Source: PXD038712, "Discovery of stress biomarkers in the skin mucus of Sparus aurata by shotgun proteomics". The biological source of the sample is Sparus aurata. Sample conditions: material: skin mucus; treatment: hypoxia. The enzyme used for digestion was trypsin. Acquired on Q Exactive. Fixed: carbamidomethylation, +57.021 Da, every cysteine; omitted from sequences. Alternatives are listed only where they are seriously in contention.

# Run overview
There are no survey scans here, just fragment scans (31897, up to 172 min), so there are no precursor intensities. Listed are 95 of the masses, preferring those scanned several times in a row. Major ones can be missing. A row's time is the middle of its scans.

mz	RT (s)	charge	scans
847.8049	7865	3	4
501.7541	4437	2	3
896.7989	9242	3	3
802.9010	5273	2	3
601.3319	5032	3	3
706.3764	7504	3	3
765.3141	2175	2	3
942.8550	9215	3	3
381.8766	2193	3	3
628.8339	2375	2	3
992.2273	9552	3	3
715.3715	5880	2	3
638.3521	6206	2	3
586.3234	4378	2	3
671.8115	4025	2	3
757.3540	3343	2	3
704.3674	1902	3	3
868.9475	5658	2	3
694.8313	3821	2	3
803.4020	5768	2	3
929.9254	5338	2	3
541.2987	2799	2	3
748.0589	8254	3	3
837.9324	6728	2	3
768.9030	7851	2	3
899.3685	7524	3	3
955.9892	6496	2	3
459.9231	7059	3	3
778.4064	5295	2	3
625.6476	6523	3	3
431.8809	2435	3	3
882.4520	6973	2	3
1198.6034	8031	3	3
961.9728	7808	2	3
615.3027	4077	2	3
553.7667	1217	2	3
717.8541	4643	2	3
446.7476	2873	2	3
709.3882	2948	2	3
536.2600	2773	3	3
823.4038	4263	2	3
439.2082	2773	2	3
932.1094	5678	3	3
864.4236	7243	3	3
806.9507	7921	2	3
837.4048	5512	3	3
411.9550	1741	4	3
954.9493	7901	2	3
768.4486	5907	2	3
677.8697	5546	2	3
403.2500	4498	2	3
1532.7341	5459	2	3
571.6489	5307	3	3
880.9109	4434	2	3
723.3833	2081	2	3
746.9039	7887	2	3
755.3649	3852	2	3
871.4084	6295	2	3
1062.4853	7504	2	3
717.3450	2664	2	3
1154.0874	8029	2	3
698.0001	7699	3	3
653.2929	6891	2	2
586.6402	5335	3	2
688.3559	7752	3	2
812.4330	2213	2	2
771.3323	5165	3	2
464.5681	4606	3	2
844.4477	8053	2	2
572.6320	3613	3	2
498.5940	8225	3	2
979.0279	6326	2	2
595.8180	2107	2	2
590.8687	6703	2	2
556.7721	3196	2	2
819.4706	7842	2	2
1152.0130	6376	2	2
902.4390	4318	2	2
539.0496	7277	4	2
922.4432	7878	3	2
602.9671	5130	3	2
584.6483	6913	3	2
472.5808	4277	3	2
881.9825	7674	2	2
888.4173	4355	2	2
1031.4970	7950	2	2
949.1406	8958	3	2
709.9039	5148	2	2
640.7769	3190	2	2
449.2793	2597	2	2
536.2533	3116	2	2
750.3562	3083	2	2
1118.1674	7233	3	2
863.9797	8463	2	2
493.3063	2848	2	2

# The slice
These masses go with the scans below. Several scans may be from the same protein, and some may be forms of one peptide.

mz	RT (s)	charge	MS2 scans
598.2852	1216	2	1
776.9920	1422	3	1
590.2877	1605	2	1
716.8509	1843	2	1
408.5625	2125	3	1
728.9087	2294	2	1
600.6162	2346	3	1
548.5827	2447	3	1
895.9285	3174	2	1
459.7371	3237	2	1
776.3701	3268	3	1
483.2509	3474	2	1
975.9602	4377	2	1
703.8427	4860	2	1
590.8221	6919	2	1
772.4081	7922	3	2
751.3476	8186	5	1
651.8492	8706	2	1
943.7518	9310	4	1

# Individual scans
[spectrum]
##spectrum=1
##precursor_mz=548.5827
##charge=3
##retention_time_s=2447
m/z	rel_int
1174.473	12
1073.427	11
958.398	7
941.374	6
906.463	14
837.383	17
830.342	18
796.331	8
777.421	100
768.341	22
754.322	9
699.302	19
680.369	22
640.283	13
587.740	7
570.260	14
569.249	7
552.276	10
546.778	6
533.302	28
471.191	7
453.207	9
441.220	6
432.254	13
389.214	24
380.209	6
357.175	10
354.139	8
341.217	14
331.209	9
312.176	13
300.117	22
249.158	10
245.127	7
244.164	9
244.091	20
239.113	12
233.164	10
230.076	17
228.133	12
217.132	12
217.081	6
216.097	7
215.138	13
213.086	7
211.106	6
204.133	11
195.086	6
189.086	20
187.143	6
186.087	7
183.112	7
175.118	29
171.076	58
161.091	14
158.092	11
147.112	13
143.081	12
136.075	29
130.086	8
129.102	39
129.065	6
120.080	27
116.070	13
Marked peaks: {"158.092": "y1-NH3", "175.118": "y1", "211.106": "b2-NH3", "228.133": "b2", "312.176": "y2", "357.175": "b3", "441.220": "y3", "471.191": "y7-NH3^2", "570.260": "y4", "587.740": "y9^2", "699.302": "y5", "830.342": "y6", "941.374": "y7-NH3", "958.398": "y7", "1073.427": "y8", "1174.473": "y9"}
What it could be:
#1 INELTDQMEEEHR (confidence 99%)
Likely co-fragmented peptide: DGGVQACFSR (2+), giving b3 230.076, y4 569.249, y5 640.283, y6 768.341

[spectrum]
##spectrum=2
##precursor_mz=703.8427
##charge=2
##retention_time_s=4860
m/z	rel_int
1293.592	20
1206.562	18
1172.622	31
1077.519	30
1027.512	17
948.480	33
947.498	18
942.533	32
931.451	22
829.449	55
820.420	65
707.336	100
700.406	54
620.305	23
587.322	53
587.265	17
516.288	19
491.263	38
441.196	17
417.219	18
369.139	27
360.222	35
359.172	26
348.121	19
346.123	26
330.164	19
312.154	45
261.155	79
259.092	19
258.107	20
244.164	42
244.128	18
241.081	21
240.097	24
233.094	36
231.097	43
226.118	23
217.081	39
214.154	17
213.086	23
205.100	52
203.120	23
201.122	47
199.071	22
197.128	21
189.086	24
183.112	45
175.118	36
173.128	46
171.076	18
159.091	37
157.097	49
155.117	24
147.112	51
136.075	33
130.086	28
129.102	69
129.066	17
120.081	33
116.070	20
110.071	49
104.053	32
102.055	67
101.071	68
Marked peaks: {"101.071": "imm Q", "102.055": "imm E", "104.053": "imm M", "129.102": "y1-H2O", "130.086": "y1-NH3", "147.112": "y1", "173.128": "a2", "183.112": "b2-H2O", "201.122": "b2", "244.128": "y2-NH3", "261.155": "y2", "312.154": "b3-H2O", "330.164": "b3", "346.123": "int(SEE)", "348.121": "int(SEM)", "360.222": "y3", "441.196": "b4-H2O", "491.263": "y4", "587.265": "b5", "620.305": "y5", "707.336": "y6", "820.420": "y7", "931.451": "y8-NH3", "948.480": "y8", "1077.519": "y9", "1206.562": "y10", "1293.592": "y11"}
What it could be:
#1 LSEEQLSEMVNK (confidence 99%)

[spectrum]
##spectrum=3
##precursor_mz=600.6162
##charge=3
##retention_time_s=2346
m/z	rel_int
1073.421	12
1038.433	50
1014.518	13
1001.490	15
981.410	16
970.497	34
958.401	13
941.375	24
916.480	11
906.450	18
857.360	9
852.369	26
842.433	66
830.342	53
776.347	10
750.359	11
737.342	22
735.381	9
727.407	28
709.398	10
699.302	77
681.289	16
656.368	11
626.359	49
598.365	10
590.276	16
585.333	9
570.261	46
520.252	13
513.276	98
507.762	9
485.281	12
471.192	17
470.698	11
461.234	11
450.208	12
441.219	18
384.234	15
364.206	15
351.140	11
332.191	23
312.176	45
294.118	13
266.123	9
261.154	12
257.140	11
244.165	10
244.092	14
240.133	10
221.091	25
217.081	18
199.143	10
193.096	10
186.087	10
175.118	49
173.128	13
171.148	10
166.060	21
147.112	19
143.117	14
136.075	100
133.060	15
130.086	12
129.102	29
Against scan 1, the neutral mass is about 156.10 Da heavier. Recurring here: scan 1's y1, y2, y3, y4, y5, y6, y7 and y8. Moved by the same mass: that scan's b2 to 384.234 (b3 here), b3 to 513.276 (b4 here).
Marked peaks: {"175.118": "y1", "217.081": "int(TD)", "244.092": "int(NE)", "257.140": "b4^2", "312.176": "y2", "364.206": "b6^2", "384.234": "b3", "441.219": "y3", "470.698": "y7-H2O^2", "471.192": "y7-NH3^2", "485.281": "a4", "513.276": "b4", "570.261": "y4", "598.365": "a5", "626.359": "b5", "681.289": "y5-H2O", "699.302": "y5", "709.398": "b6-H2O", "727.407": "b6", "830.342": "y6", "842.433": "b7", "941.375": "y7-NH3", "958.401": "y7", "970.497": "b8", "1073.421": "y8"}
What it could be:
#1 RINELTDQMEEEHR (confidence 99%)

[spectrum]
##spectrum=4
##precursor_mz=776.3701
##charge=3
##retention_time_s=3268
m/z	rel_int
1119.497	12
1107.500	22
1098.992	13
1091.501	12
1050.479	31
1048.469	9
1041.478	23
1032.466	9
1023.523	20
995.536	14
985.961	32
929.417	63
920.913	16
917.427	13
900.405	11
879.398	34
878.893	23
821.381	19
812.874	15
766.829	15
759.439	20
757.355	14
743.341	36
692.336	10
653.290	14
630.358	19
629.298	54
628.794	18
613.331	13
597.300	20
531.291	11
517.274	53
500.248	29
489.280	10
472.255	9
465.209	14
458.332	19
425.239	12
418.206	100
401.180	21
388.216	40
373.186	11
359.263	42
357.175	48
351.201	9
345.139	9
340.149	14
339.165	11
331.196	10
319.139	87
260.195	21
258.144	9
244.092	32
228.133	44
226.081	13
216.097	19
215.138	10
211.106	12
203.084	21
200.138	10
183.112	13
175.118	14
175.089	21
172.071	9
Against scan 1, this peptide measures about 683.36 Da heavier. Recurring here: scan 1's b2 and b3. Moved by the same mass, divided by the ion's charge: that scan's y2 to 995.536 (y8 here), y9^2 to 929.417 (y15^2 here).
Marked peaks: {"200.138": "a2", "211.106": "b2-NH3", "228.133": "b2", "258.144": "y2-NH3", "339.165": "b3-H2O", "340.149": "b3-NH3", "345.139": "int(TDQ)", "357.175": "b3", "500.248": "y4-H2O", "757.355": "y12^2", "812.874": "y13-NH3^2", "821.381": "y13^2", "878.893": "y14^2", "879.398": "y14^2+i", "920.913": "y15-NH3^2", "929.417": "y15^2", "985.961": "y16^2", "995.536": "y8", "1041.478": "y17-H2O^2", "1050.479": "y17^2", "1098.992": "y18-NH3^2", "1107.500": "y18^2"}
What it could be:
#1 INELTDQMEEEHRIANEQK (confidence 90%)

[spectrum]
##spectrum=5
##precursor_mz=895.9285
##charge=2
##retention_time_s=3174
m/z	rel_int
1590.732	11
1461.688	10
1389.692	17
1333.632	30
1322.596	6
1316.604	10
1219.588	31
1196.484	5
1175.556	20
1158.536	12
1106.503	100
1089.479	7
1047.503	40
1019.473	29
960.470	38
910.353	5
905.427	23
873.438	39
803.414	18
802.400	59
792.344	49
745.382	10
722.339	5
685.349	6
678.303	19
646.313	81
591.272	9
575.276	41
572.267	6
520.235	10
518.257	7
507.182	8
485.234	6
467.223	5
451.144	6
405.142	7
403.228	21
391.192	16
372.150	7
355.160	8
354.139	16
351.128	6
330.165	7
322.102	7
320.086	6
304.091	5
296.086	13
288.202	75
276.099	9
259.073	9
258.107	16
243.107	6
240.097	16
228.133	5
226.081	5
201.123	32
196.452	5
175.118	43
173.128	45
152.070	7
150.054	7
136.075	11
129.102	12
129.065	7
Marked peaks: {"173.128": "a2", "175.118": "y1", "201.123": "b2", "228.133": "int(NL)", "240.097": "int(EQ-H2O)", "243.107": "int(QN)", "258.107": "int(EQ)", "330.165": "b3", "354.139": "int(EQN-H2O)", "372.150": "int(EQN)", "391.192": "y3", "485.234": "int(EQNL)", "520.235": "y4", "572.267": "b5", "591.272": "y5", "678.303": "y6", "685.349": "b6", "722.339": "y13-H2O^2", "792.344": "y7", "905.427": "y8", "1019.473": "y9", "1089.479": "y10-NH3", "1106.503": "y10", "1219.588": "y11", "1316.604": "y12-NH3", "1333.632": "y12", "1461.688": "y13", "1590.732": "y14"}
What it could be:
#1 TVEQNLSNINSAESER (confidence 99%)

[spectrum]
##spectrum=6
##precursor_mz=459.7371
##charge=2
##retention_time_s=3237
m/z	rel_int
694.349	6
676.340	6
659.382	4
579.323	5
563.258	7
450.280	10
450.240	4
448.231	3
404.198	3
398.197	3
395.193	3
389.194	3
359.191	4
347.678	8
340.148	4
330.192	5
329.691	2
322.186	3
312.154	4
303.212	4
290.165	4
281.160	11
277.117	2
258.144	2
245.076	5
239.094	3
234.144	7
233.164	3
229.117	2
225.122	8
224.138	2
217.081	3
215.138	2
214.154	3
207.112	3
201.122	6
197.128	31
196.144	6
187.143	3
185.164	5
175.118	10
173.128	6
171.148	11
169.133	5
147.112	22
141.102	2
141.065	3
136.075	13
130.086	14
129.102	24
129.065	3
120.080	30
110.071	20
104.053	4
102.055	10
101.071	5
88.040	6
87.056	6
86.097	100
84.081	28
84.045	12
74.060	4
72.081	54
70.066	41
Marked peaks: {"84.045": "a1", "84.081": "imm K-NH3", "86.097": "imm L/I", "88.040": "imm D", "101.071": "imm Q", "102.055": "imm E", "120.080": "imm F", "129.102": "y1-H2O", "130.086": "y1-NH3", "147.112": "y1", "197.128": "a2", "201.122": "int(LD-CO)", "207.112": "b2-H2O", "217.081": "int(DE-CO)", "225.122": "b2", "229.117": "int(LD)", "245.076": "int(DE)", "277.117": "int(EF)", "281.160": "y4-H2O^2", "290.165": "y4^2", "303.212": "y2", "312.154": "a3", "340.148": "b3", "347.678": "y5^2", "450.280": "y3", "579.323": "y4", "676.340": "y5-H2O", "694.349": "y5"}
What it could be:
#1 (pyro)-QLDEFRK (confidence 99%)

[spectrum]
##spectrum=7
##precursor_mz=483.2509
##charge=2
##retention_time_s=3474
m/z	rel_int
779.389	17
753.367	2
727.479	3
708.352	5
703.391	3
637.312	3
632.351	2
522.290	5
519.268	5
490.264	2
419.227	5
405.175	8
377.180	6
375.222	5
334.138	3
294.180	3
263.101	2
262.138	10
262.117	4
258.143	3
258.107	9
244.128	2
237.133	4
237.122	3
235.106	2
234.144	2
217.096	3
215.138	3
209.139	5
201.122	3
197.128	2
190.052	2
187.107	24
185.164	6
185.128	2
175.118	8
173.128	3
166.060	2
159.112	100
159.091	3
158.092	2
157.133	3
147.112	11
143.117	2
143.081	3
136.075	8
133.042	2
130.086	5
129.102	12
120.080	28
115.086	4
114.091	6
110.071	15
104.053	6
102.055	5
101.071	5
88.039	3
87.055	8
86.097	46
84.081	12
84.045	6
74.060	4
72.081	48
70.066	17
Marked peaks: {"72.081": "imm V", "84.081": "imm K-NH3", "86.097": "imm L/I", "88.039": "imm D", "115.086": "int(AA-CO)", "120.080": "imm F", "129.102": "y1-H2O", "130.086": "y1-NH3", "143.081": "int(AA)", "147.112": "y1", "159.112": "a2", "187.107": "b2", "235.106": "int(DF-CO)", "244.128": "y2-H2O", "258.107": "int(AAD)", "258.143": "b3", "262.138": "y2", "263.101": "int(DF)", "334.138": "int(ADF)", "375.222": "y3", "405.175": "int(AADF)", "522.290": "y4", "637.312": "y5", "708.352": "y6", "779.389": "y7"}
What it could be:
#1 SVAADFIDK (confidence 99%)

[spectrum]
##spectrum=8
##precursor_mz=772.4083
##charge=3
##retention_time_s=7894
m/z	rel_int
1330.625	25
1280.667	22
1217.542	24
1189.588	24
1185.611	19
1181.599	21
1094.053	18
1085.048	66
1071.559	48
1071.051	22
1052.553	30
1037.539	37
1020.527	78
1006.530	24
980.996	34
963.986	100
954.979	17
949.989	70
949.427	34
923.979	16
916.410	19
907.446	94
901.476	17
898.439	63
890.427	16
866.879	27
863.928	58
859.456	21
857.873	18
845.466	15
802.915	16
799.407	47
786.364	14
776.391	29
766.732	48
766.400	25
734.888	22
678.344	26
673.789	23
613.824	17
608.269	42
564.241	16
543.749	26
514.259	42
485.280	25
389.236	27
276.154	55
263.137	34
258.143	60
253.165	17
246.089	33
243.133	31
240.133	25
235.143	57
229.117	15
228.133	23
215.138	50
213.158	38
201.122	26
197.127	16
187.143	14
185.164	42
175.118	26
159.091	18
Marked peaks: {"201.122": "int(SL)", "215.138": "int(EL-CO)", "229.117": "int(VE)", "243.133": "int(EL)", "253.165": "b2-NH3", "258.143": "y2-H2O", "276.154": "y2", "389.236": "y3", "485.280": "int(SQLR)", "514.259": "b4", "613.824": "b10^2", "678.344": "b11^2", "734.888": "b12^2", "766.400": "precursor-H2O^3", "766.732": "precursor-NH3^3", "799.407": "b13^2", "863.928": "b14^2", "898.439": "b15-H2O^2", "901.476": "y15^2", "907.446": "b15^2", "949.989": "y16-H2O^2", "954.979": "b16-H2O^2", "963.986": "b16^2", "1020.527": "b17^2", "1071.559": "y9-H2O", "1085.048": "b18^2"}
What it could be:
#1 LREDSQLRVEELEESLLEK (confidence 99%)

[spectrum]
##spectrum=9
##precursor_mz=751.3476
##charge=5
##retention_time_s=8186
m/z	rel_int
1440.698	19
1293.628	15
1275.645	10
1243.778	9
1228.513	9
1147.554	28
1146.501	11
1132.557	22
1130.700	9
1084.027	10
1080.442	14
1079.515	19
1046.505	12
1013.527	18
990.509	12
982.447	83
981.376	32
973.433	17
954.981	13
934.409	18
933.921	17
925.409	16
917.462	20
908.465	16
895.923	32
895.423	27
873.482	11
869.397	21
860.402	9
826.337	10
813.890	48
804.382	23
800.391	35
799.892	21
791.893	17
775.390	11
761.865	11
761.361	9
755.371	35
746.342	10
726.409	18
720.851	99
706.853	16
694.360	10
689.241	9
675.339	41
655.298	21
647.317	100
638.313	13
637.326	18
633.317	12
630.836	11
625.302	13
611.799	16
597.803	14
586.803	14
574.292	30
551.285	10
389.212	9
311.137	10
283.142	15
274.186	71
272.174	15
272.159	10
Marked peaks: {"274.186": "y2", "389.212": "y3", "574.292": "y5", "611.799": "b11^2", "638.313": "b12-H2O^2", "647.317": "b12^2", "655.298": "y17^3", "675.339": "y6", "689.241": "int(PESEMD)", "694.360": "b6", "720.851": "b13^2", "761.361": "y13^2", "761.865": "y13^2+i", "804.382": "y7", "813.890": "b14^2", "869.397": "y15^2", "895.423": "b15^2", "895.923": "b15^2+i", "917.462": "y8", "925.409": "y16-NH3^2", "933.921": "y16^2", "973.433": "y17-H2O^2", "982.447": "y17^2", "1046.505": "y9", "1147.554": "y10", "1275.645": "y11", "1293.628": "b12", "1440.698": "b13"}
What it could be:
#1 ITDAHRPSGTWAFWYPESEMDKTELETGQDVR (confidence 90%)

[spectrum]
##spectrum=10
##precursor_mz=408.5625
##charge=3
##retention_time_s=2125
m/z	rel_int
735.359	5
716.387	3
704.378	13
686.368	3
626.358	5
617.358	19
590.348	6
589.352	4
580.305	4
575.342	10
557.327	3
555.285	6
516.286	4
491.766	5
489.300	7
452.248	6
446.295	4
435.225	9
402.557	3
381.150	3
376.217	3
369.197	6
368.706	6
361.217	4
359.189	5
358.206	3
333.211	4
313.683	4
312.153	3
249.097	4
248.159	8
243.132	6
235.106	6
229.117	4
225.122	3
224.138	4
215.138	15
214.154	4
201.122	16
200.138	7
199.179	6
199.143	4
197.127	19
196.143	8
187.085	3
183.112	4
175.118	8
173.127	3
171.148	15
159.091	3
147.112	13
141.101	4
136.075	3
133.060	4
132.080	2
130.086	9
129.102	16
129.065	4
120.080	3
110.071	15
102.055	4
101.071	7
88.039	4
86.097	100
Marked peaks: {"86.097": "imm L/I", "88.039": "imm D", "101.071": "a1", "110.071": "imm H", "129.102": "y1-H2O", "130.086": "y1-NH3", "147.112": "y1", "201.122": "int(LD-CO)", "214.154": "a2", "224.138": "b2-H2O", "225.122": "b2-NH3", "229.117": "int(LD)", "248.159": "y2", "313.683": "y5^2", "358.206": "y3-H2O", "359.189": "y3-NH3", "368.706": "y6-H2O^2", "369.197": "y6-NH3^2", "376.217": "y3", "381.150": "int(DQH)", "402.557": "precursor-H2O^3", "435.225": "y7^2", "452.248": "b4-H2O", "489.300": "y4", "491.766": "y8^2", "580.305": "b5-H2O", "626.358": "y5"}
What it could be:
#1 QLLDQHLQTK (confidence 99%)

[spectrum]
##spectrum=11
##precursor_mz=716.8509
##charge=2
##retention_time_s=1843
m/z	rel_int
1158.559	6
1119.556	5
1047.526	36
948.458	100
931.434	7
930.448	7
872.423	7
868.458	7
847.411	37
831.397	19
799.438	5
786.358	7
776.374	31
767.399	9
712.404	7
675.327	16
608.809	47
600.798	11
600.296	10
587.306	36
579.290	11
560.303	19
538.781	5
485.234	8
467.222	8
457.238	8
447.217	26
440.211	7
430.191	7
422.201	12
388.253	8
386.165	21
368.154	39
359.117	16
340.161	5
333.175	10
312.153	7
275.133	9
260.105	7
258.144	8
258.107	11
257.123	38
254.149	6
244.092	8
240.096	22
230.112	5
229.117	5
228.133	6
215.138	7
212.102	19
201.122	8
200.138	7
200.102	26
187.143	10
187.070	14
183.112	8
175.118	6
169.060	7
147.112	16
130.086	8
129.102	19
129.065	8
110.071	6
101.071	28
Marked peaks: {"101.071": "imm Q", "129.065": "int(GA)", "129.102": "y1-H2O", "130.086": "y1-NH3", "147.112": "y1", "169.060": "b2-H2O", "183.112": "int(VT-H2O)", "187.070": "b2", "200.102": "int(AQ)", "200.138": "int(QV-CO)", "201.122": "int(VT)", "228.133": "int(QV)", "229.117": "int(DI)", "230.112": "a3", "240.096": "b3-H2O", "257.123": "int(GAQ)", "258.107": "b3", "258.144": "y2-H2O", "333.175": "y3", "368.154": "b4-H2O", "386.165": "b4", "430.191": "y4-NH3", "447.217": "y4", "457.238": "a5", "467.222": "b5-H2O", "485.234": "b5", "560.303": "y5", "579.290": "y11-H2O^2", "675.327": "y6", "776.374": "y7", "847.411": "y8", "930.448": "y9-H2O", "931.434": "y9-NH3", "948.458": "y9", "1047.526": "y10", "1158.559": "y11-NH3"}
What it could be:
#1 EGAQVTATDINGEK (confidence 99%)

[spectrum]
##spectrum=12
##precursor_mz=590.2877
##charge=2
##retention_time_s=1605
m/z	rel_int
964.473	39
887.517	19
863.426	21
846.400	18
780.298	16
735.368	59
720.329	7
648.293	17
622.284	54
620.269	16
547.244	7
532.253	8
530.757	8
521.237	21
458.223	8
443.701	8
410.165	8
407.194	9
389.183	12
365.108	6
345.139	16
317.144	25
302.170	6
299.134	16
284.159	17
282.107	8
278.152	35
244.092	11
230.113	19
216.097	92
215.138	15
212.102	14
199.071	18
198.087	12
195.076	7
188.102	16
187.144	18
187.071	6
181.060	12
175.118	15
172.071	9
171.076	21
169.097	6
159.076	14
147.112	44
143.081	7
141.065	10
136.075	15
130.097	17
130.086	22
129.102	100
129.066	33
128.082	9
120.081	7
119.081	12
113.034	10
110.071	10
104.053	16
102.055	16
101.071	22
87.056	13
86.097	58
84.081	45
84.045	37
Marked peaks: {"84.045": "imm E-H2O", "84.081": "imm K-NH3", "86.097": "imm L/I", "87.056": "imm N", "101.071": "imm Q", "102.055": "imm E", "104.053": "imm M", "129.102": "y1-H2O", "130.086": "y1-NH3", "147.112": "y1", "187.144": "int(LT-CO)", "188.102": "a2", "198.087": "b2-H2O", "199.071": "b2-NH3", "212.102": "int(TQ-H2O)", "215.138": "int(LT)", "216.097": "b2", "230.113": "int(TQ)", "244.092": "int(NE)", "278.152": "y2", "299.134": "b3-H2O", "317.144": "b3", "345.139": "int(TNE)", "389.183": "y3-H2O", "407.194": "y3", "458.223": "int(LTNE)", "521.237": "y4", "530.757": "y9-H2O^2", "622.284": "y5", "735.368": "y6", "846.400": "y7-NH3", "863.426": "y7", "964.473": "y8"}
What it could be:
#1 TNTQLTNEMK (confidence 99%)

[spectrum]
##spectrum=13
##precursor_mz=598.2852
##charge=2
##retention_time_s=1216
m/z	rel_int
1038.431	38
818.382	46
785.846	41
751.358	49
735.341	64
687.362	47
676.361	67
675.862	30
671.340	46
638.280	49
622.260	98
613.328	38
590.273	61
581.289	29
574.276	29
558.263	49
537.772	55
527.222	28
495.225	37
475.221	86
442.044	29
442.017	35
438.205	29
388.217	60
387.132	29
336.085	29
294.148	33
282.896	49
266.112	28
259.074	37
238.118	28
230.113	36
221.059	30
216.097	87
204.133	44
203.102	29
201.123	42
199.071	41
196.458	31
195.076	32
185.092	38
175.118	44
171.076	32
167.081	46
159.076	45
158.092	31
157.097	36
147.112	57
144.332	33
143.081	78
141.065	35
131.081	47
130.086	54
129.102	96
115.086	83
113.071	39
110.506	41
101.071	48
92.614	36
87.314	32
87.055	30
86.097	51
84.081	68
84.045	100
Against scan 12, this peptide measures about 16.00 Da heavier. Recurring here: scan 12's b2 and y1. Shifted by that mass: that scan's y2 to 294.148, y5 to 638.280, y6 to 751.358.
Marked peaks: {"84.045": "imm E-H2O", "84.081": "imm K-NH3", "86.097": "imm L/I", "87.055": "imm N", "101.071": "imm Q", "129.102": "y1-H2O", "130.086": "y1-NH3", "147.112": "y1", "199.071": "b2-NH3", "216.097": "b2", "294.148": "y2", "638.280": "y5", "687.362": "y6-CH4SO", "751.358": "y6"}
What it could be:
#1 TNTQLTNEM(ox)K (confidence 90%)

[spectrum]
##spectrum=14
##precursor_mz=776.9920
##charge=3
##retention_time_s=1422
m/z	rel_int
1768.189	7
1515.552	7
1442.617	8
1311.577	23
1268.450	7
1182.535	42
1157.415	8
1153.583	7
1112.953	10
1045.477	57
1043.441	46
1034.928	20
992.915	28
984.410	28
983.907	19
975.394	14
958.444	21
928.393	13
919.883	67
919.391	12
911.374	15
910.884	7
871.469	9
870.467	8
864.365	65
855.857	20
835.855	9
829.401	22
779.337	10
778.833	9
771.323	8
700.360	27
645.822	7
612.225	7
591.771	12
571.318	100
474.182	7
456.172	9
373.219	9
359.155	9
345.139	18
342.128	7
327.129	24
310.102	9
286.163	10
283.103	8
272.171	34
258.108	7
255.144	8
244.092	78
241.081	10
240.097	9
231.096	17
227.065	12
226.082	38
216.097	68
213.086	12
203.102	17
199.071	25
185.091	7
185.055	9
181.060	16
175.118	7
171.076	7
Marked peaks: {"175.118": "y1", "185.091": "int(TT-H2O)", "203.102": "int(TT)", "213.086": "int(ET-H2O)", "216.097": "a2", "226.082": "b2-H2O", "227.065": "b2-NH3", "231.096": "int(ET)", "240.097": "int(EQ-H2O)", "244.092": "b2", "255.144": "y2-NH3", "258.108": "int(EQ)", "272.171": "y2", "286.163": "y5^2", "327.129": "b3-H2O", "345.139": "b3", "359.155": "int(TEQ)", "373.219": "y3", "456.172": "b4-H2O", "474.182": "b4", "571.318": "y5", "591.771": "y10^2", "700.360": "y6", "778.833": "y13^2", "779.337": "y13^2+i", "829.401": "y7", "835.855": "y14^2", "855.857": "y15-NH3^2", "864.365": "y15^2", "919.391": "y16-H2O^2", "919.883": "y16-NH3^2", "928.393": "y16^2", "958.444": "y8", "983.907": "y17-H2O^2", "984.410": "y17-NH3^2", "992.915": "y17^2", "1034.928": "y18-NH3^2", "1043.441": "y18^2", "1045.477": "y9", "1182.535": "y10", "1311.577": "y11", "1442.617": "y12"}
What it could be:
#1 NETEQGNNMEHSEEEPTTPR (confidence 99%)

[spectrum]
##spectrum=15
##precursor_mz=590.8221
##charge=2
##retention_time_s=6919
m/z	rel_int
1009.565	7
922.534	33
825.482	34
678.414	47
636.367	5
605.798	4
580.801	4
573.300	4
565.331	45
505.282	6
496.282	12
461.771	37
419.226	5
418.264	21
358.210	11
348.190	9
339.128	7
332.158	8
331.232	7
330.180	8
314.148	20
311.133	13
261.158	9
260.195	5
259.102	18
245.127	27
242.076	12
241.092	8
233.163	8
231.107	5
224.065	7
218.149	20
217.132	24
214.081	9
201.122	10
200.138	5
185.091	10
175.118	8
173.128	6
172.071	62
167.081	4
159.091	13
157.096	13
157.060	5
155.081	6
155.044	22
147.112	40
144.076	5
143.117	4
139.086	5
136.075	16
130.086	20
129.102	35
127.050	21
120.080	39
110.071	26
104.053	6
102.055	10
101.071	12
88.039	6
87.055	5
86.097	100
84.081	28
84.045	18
Marked peaks: {"84.081": "imm K-NH3", "86.097": "imm L/I", "87.055": "imm N", "120.080": "imm F", "129.102": "y1-H2O", "130.086": "y1-NH3", "144.076": "a2", "147.112": "y1", "155.044": "b2-NH3", "157.096": "int(SP-CO)", "167.081": "int(SP-H2O)", "172.071": "b2", "185.091": "int(SP)", "200.138": "y2-H2O", "201.122": "y2-NH3", "217.132": "int(PF-CO)", "218.149": "y2", "231.107": "a3", "233.163": "int(FI-CO)", "241.092": "b3-H2O", "242.076": "b3-NH3", "245.127": "int(PF)", "259.102": "b3", "261.158": "int(FI)", "314.148": "int(SPF-H2O)", "330.180": "int(IFS-H2O)", "331.232": "y3", "332.158": "int(SPF)", "339.128": "b4-NH3", "348.190": "int(IFS)", "358.210": "int(PFI)", "418.264": "y4", "419.226": "int(FSLA)", "461.771": "y8^2", "496.282": "y9-H2O^2", "505.282": "y9^2", "565.331": "y5", "678.414": "y6", "825.482": "y7", "922.534": "y8", "1009.565": "y9"}
What it could be:
#1 GNSPFIFSLAK (confidence 99%)

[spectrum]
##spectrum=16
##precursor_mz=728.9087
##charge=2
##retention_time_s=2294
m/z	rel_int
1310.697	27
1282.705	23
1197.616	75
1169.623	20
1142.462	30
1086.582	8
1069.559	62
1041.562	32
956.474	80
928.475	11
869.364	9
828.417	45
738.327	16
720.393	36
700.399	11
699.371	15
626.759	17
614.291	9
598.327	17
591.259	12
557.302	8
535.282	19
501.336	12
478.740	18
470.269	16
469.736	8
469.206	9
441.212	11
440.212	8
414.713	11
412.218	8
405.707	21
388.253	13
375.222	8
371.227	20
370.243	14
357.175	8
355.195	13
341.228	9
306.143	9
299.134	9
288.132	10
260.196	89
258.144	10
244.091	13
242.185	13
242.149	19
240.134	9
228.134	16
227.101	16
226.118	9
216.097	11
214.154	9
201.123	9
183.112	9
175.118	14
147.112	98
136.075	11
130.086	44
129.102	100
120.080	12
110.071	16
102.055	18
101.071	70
Marked peaks: {"101.071": "imm Q", "102.055": "imm E", "129.102": "y1-H2O", "130.086": "y1-NH3", "147.112": "y1", "214.154": "int(QL-CO)", "242.149": "int(QL)", "242.185": "y2-H2O", "260.196": "y2", "341.228": "b3", "370.243": "y3-H2O", "371.227": "y3-NH3", "388.253": "y3", "405.707": "b7-H2O^2", "414.713": "b7^2", "469.736": "b8-H2O^2", "470.269": "b4", "478.740": "b8^2", "501.336": "y4", "535.282": "b9^2", "598.327": "b5", "699.371": "b6", "720.393": "precursor-NH3^2", "828.417": "b7", "928.475": "a8", "956.474": "b8", "1041.562": "a9", "1069.559": "b9", "1169.623": "a10", "1197.616": "b10", "1282.705": "a11", "1310.697": "b11"}
What it could be:
#1 RAIEQTEQLQLK (confidence 99%)
Likely co-fragmented peptide: TSQGSEMFGEEEK (2+), giving y5 591.259, y6 738.327, y7 869.364, y10 1142.462

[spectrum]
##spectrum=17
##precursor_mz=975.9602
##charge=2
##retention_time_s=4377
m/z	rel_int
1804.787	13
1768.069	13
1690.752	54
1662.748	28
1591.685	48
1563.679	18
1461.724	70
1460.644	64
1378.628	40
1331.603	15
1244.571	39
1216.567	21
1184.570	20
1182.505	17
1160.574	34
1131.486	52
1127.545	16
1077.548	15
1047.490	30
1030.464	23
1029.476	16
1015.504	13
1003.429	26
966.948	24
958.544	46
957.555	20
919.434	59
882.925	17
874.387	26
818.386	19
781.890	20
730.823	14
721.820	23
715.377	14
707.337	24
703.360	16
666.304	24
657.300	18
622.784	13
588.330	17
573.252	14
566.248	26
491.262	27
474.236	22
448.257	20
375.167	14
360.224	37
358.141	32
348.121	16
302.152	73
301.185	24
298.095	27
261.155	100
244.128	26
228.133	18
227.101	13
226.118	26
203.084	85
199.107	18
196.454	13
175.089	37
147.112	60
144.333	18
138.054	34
Compared with scan 2, this peptide measures about 544.23 Da heavier. The peaks in common include scan 2's y1, y2, y3, y4 and y6. Moved by the same mass: scan 2's b3 to 874.387 (b8 here), b5 to 1131.486 (b10 here).
Marked peaks: {"147.112": "y1", "244.128": "y2-NH3", "261.155": "y2", "348.121": "int(SEM)", "360.224": "y3", "474.236": "y4-NH3", "491.262": "y4", "566.248": "b10^2", "622.784": "b11^2", "657.300": "b12-H2O^2", "666.304": "b12^2", "707.337": "y6", "721.820": "b13-H2O^2", "730.823": "b13^2", "781.890": "y13^2", "874.387": "b8", "882.925": "y15^2", "966.948": "precursor-H2O^2", "1003.429": "b9", "1131.486": "b10", "1244.571": "b11", "1331.603": "b12", "1460.644": "b13", "1591.685": "b14", "1662.748": "a15", "1690.752": "b15", "1804.787": "b16"}
What it could be:
#1 GESDRLSEEQLSEMVNK (confidence 99%)

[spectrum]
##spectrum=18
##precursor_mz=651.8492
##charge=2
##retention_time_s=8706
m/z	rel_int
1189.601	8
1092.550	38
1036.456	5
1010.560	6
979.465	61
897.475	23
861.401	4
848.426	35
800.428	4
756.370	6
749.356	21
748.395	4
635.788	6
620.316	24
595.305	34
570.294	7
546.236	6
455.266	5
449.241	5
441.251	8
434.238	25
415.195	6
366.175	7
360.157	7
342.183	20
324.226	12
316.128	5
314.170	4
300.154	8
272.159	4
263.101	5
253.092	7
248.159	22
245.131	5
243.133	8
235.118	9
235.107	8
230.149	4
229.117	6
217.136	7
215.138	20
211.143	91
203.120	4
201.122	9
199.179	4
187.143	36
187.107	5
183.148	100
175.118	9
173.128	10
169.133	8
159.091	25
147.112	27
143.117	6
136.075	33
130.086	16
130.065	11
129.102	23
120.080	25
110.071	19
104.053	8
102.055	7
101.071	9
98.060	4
Marked peaks: {"102.055": "imm E", "104.053": "imm M", "129.102": "y1-H2O", "130.086": "y1-NH3", "147.112": "y1", "159.091": "imm W", "183.148": "a2", "201.122": "int(VE-CO)", "211.143": "b2", "217.136": "int(LM-CO)", "229.117": "int(VE)", "230.149": "y2-H2O", "245.131": "int(LM)", "248.159": "y2", "316.128": "int(EW)", "324.226": "b3", "342.183": "int(PLM)", "360.157": "int(MVE)", "366.175": "y5-H2O^2", "415.195": "int(VEW)", "434.238": "y3", "441.251": "int(PLMV)", "455.266": "b4", "546.236": "int(MVEW)", "570.294": "int(PLMVE)", "595.305": "y9^2", "620.316": "y4", "749.356": "y5", "756.370": "int(PLMVEW)", "848.426": "y6", "979.465": "y7", "1092.550": "y8", "1189.601": "y9"}
What it could be:
#1 LPLMVEWWTK (confidence 99%)

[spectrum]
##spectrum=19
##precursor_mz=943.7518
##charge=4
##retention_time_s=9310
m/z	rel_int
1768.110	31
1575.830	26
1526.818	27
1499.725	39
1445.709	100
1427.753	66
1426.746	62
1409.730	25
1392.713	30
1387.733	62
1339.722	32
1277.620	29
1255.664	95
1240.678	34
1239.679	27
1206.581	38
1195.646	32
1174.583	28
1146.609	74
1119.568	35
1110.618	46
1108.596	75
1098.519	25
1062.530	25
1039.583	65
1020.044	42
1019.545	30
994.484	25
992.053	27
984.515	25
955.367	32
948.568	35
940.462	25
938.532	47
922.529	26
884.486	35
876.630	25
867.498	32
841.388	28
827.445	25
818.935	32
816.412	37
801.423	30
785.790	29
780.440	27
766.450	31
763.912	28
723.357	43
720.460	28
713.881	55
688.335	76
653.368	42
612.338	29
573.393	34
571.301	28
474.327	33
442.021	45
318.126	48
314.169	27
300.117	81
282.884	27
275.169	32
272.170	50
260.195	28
Marked peaks: {"275.169": "y2", "300.117": "b3-H2O", "314.169": "int(ELA)", "318.126": "b3", "653.368": "y5", "713.881": "y13^2", "766.450": "y6", "818.935": "y15-NH3^2", "827.445": "y15^2", "867.498": "y7", "938.532": "y8", "1019.545": "y19^2", "1020.044": "y19^2+i", "1039.583": "y9", "1110.618": "y10", "1339.722": "y12", "1409.730": "y13-NH3", "1426.746": "y13", "1427.753": "y13+i"}
What it could be:
#1 TSELNSTIFRLETELAEALQVSTQATATLHLQQK (confidence 90%)

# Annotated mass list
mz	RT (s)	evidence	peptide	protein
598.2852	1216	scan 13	TNTQLTNEM(ox)K	Myosin tail domain-containing protein (A0A671VMR5)
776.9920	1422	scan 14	NETEQGNNMEHSEEEPTTPR	Myosin tail domain-containing protein (A0A671VMR5)
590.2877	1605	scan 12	TNTQLTNEMK	Myosin tail domain-containing protein (A0A671VMR5)
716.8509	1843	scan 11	EGAQVTATDINGEK	BDH2
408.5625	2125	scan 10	QLLDQHLQTK	Myosin tail domain-containing protein (A0A671VMR5)
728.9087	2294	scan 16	RAIEQTEQLQLK	Myosin tail domain-containing protein (A0A671VMR5)
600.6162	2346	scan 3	RINELTDQMEEEHR	Myosin tail domain-containing protein (A0A671VMR5)
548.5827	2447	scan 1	INELTDQMEEEHR	Myosin tail domain-containing protein (A0A671VMR5)
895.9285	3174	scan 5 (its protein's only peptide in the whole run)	TVEQNLSNINSAESER	NCAPH (rests on one peptide)
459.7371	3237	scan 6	(pyro)-QLDEFRK	Myosin tail domain-containing protein (A0A671VMR5)
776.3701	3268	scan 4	INELTDQMEEEHRIANEQK	Myosin tail domain-containing protein (A0A671VMR5)
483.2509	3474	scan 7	SVAADFIDK	BDH2
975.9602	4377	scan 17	GESDRLSEEQLSEMVNK	ARPIN
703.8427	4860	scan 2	LSEEQLSEMVNK	ARPIN
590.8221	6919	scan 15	GNSPFIFSLAK	ARPIN
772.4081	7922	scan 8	LREDSQLRVEELEESLLEK	Myosin tail domain-containing protein (A0A671VMR5)
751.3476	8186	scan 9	ITDAHRPSGTWAFWYPESEMDKTELETGQDVR	ARPIN
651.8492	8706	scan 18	LPLMVEWWTK	NT5C3B
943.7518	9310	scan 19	TSELNSTIFRLETELAEALQVSTQATATLHLQQK	Myosin tail domain-containing protein (A0A671VMR5)

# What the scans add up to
- Scans 1, 3, 4, 6, 8, 10, 12, 13, 14, 16 and 19: 10 peptides of Myosin tail domain-containing protein (LOC115593208, A0A671VMR5). These scans cover residues 216-235, 424-430, 466-475, 572-624, 725-736, 812-831 and 879-888 of its 927 residues.
- Scans 2, 9, 15 and 17: 4 peptides of Arpin (ARPIN, A0A671VWE3). These scans cover residues 106-122, 128-159 and 164-174 of its 225 residues.
- Scans 7 and 11: 2 peptides of Dehydrogenase/reductase SDR family member 6 (BDH2, A0A671WXL2). These scans cover residues 29-42 and 160-168 of its 245 residues.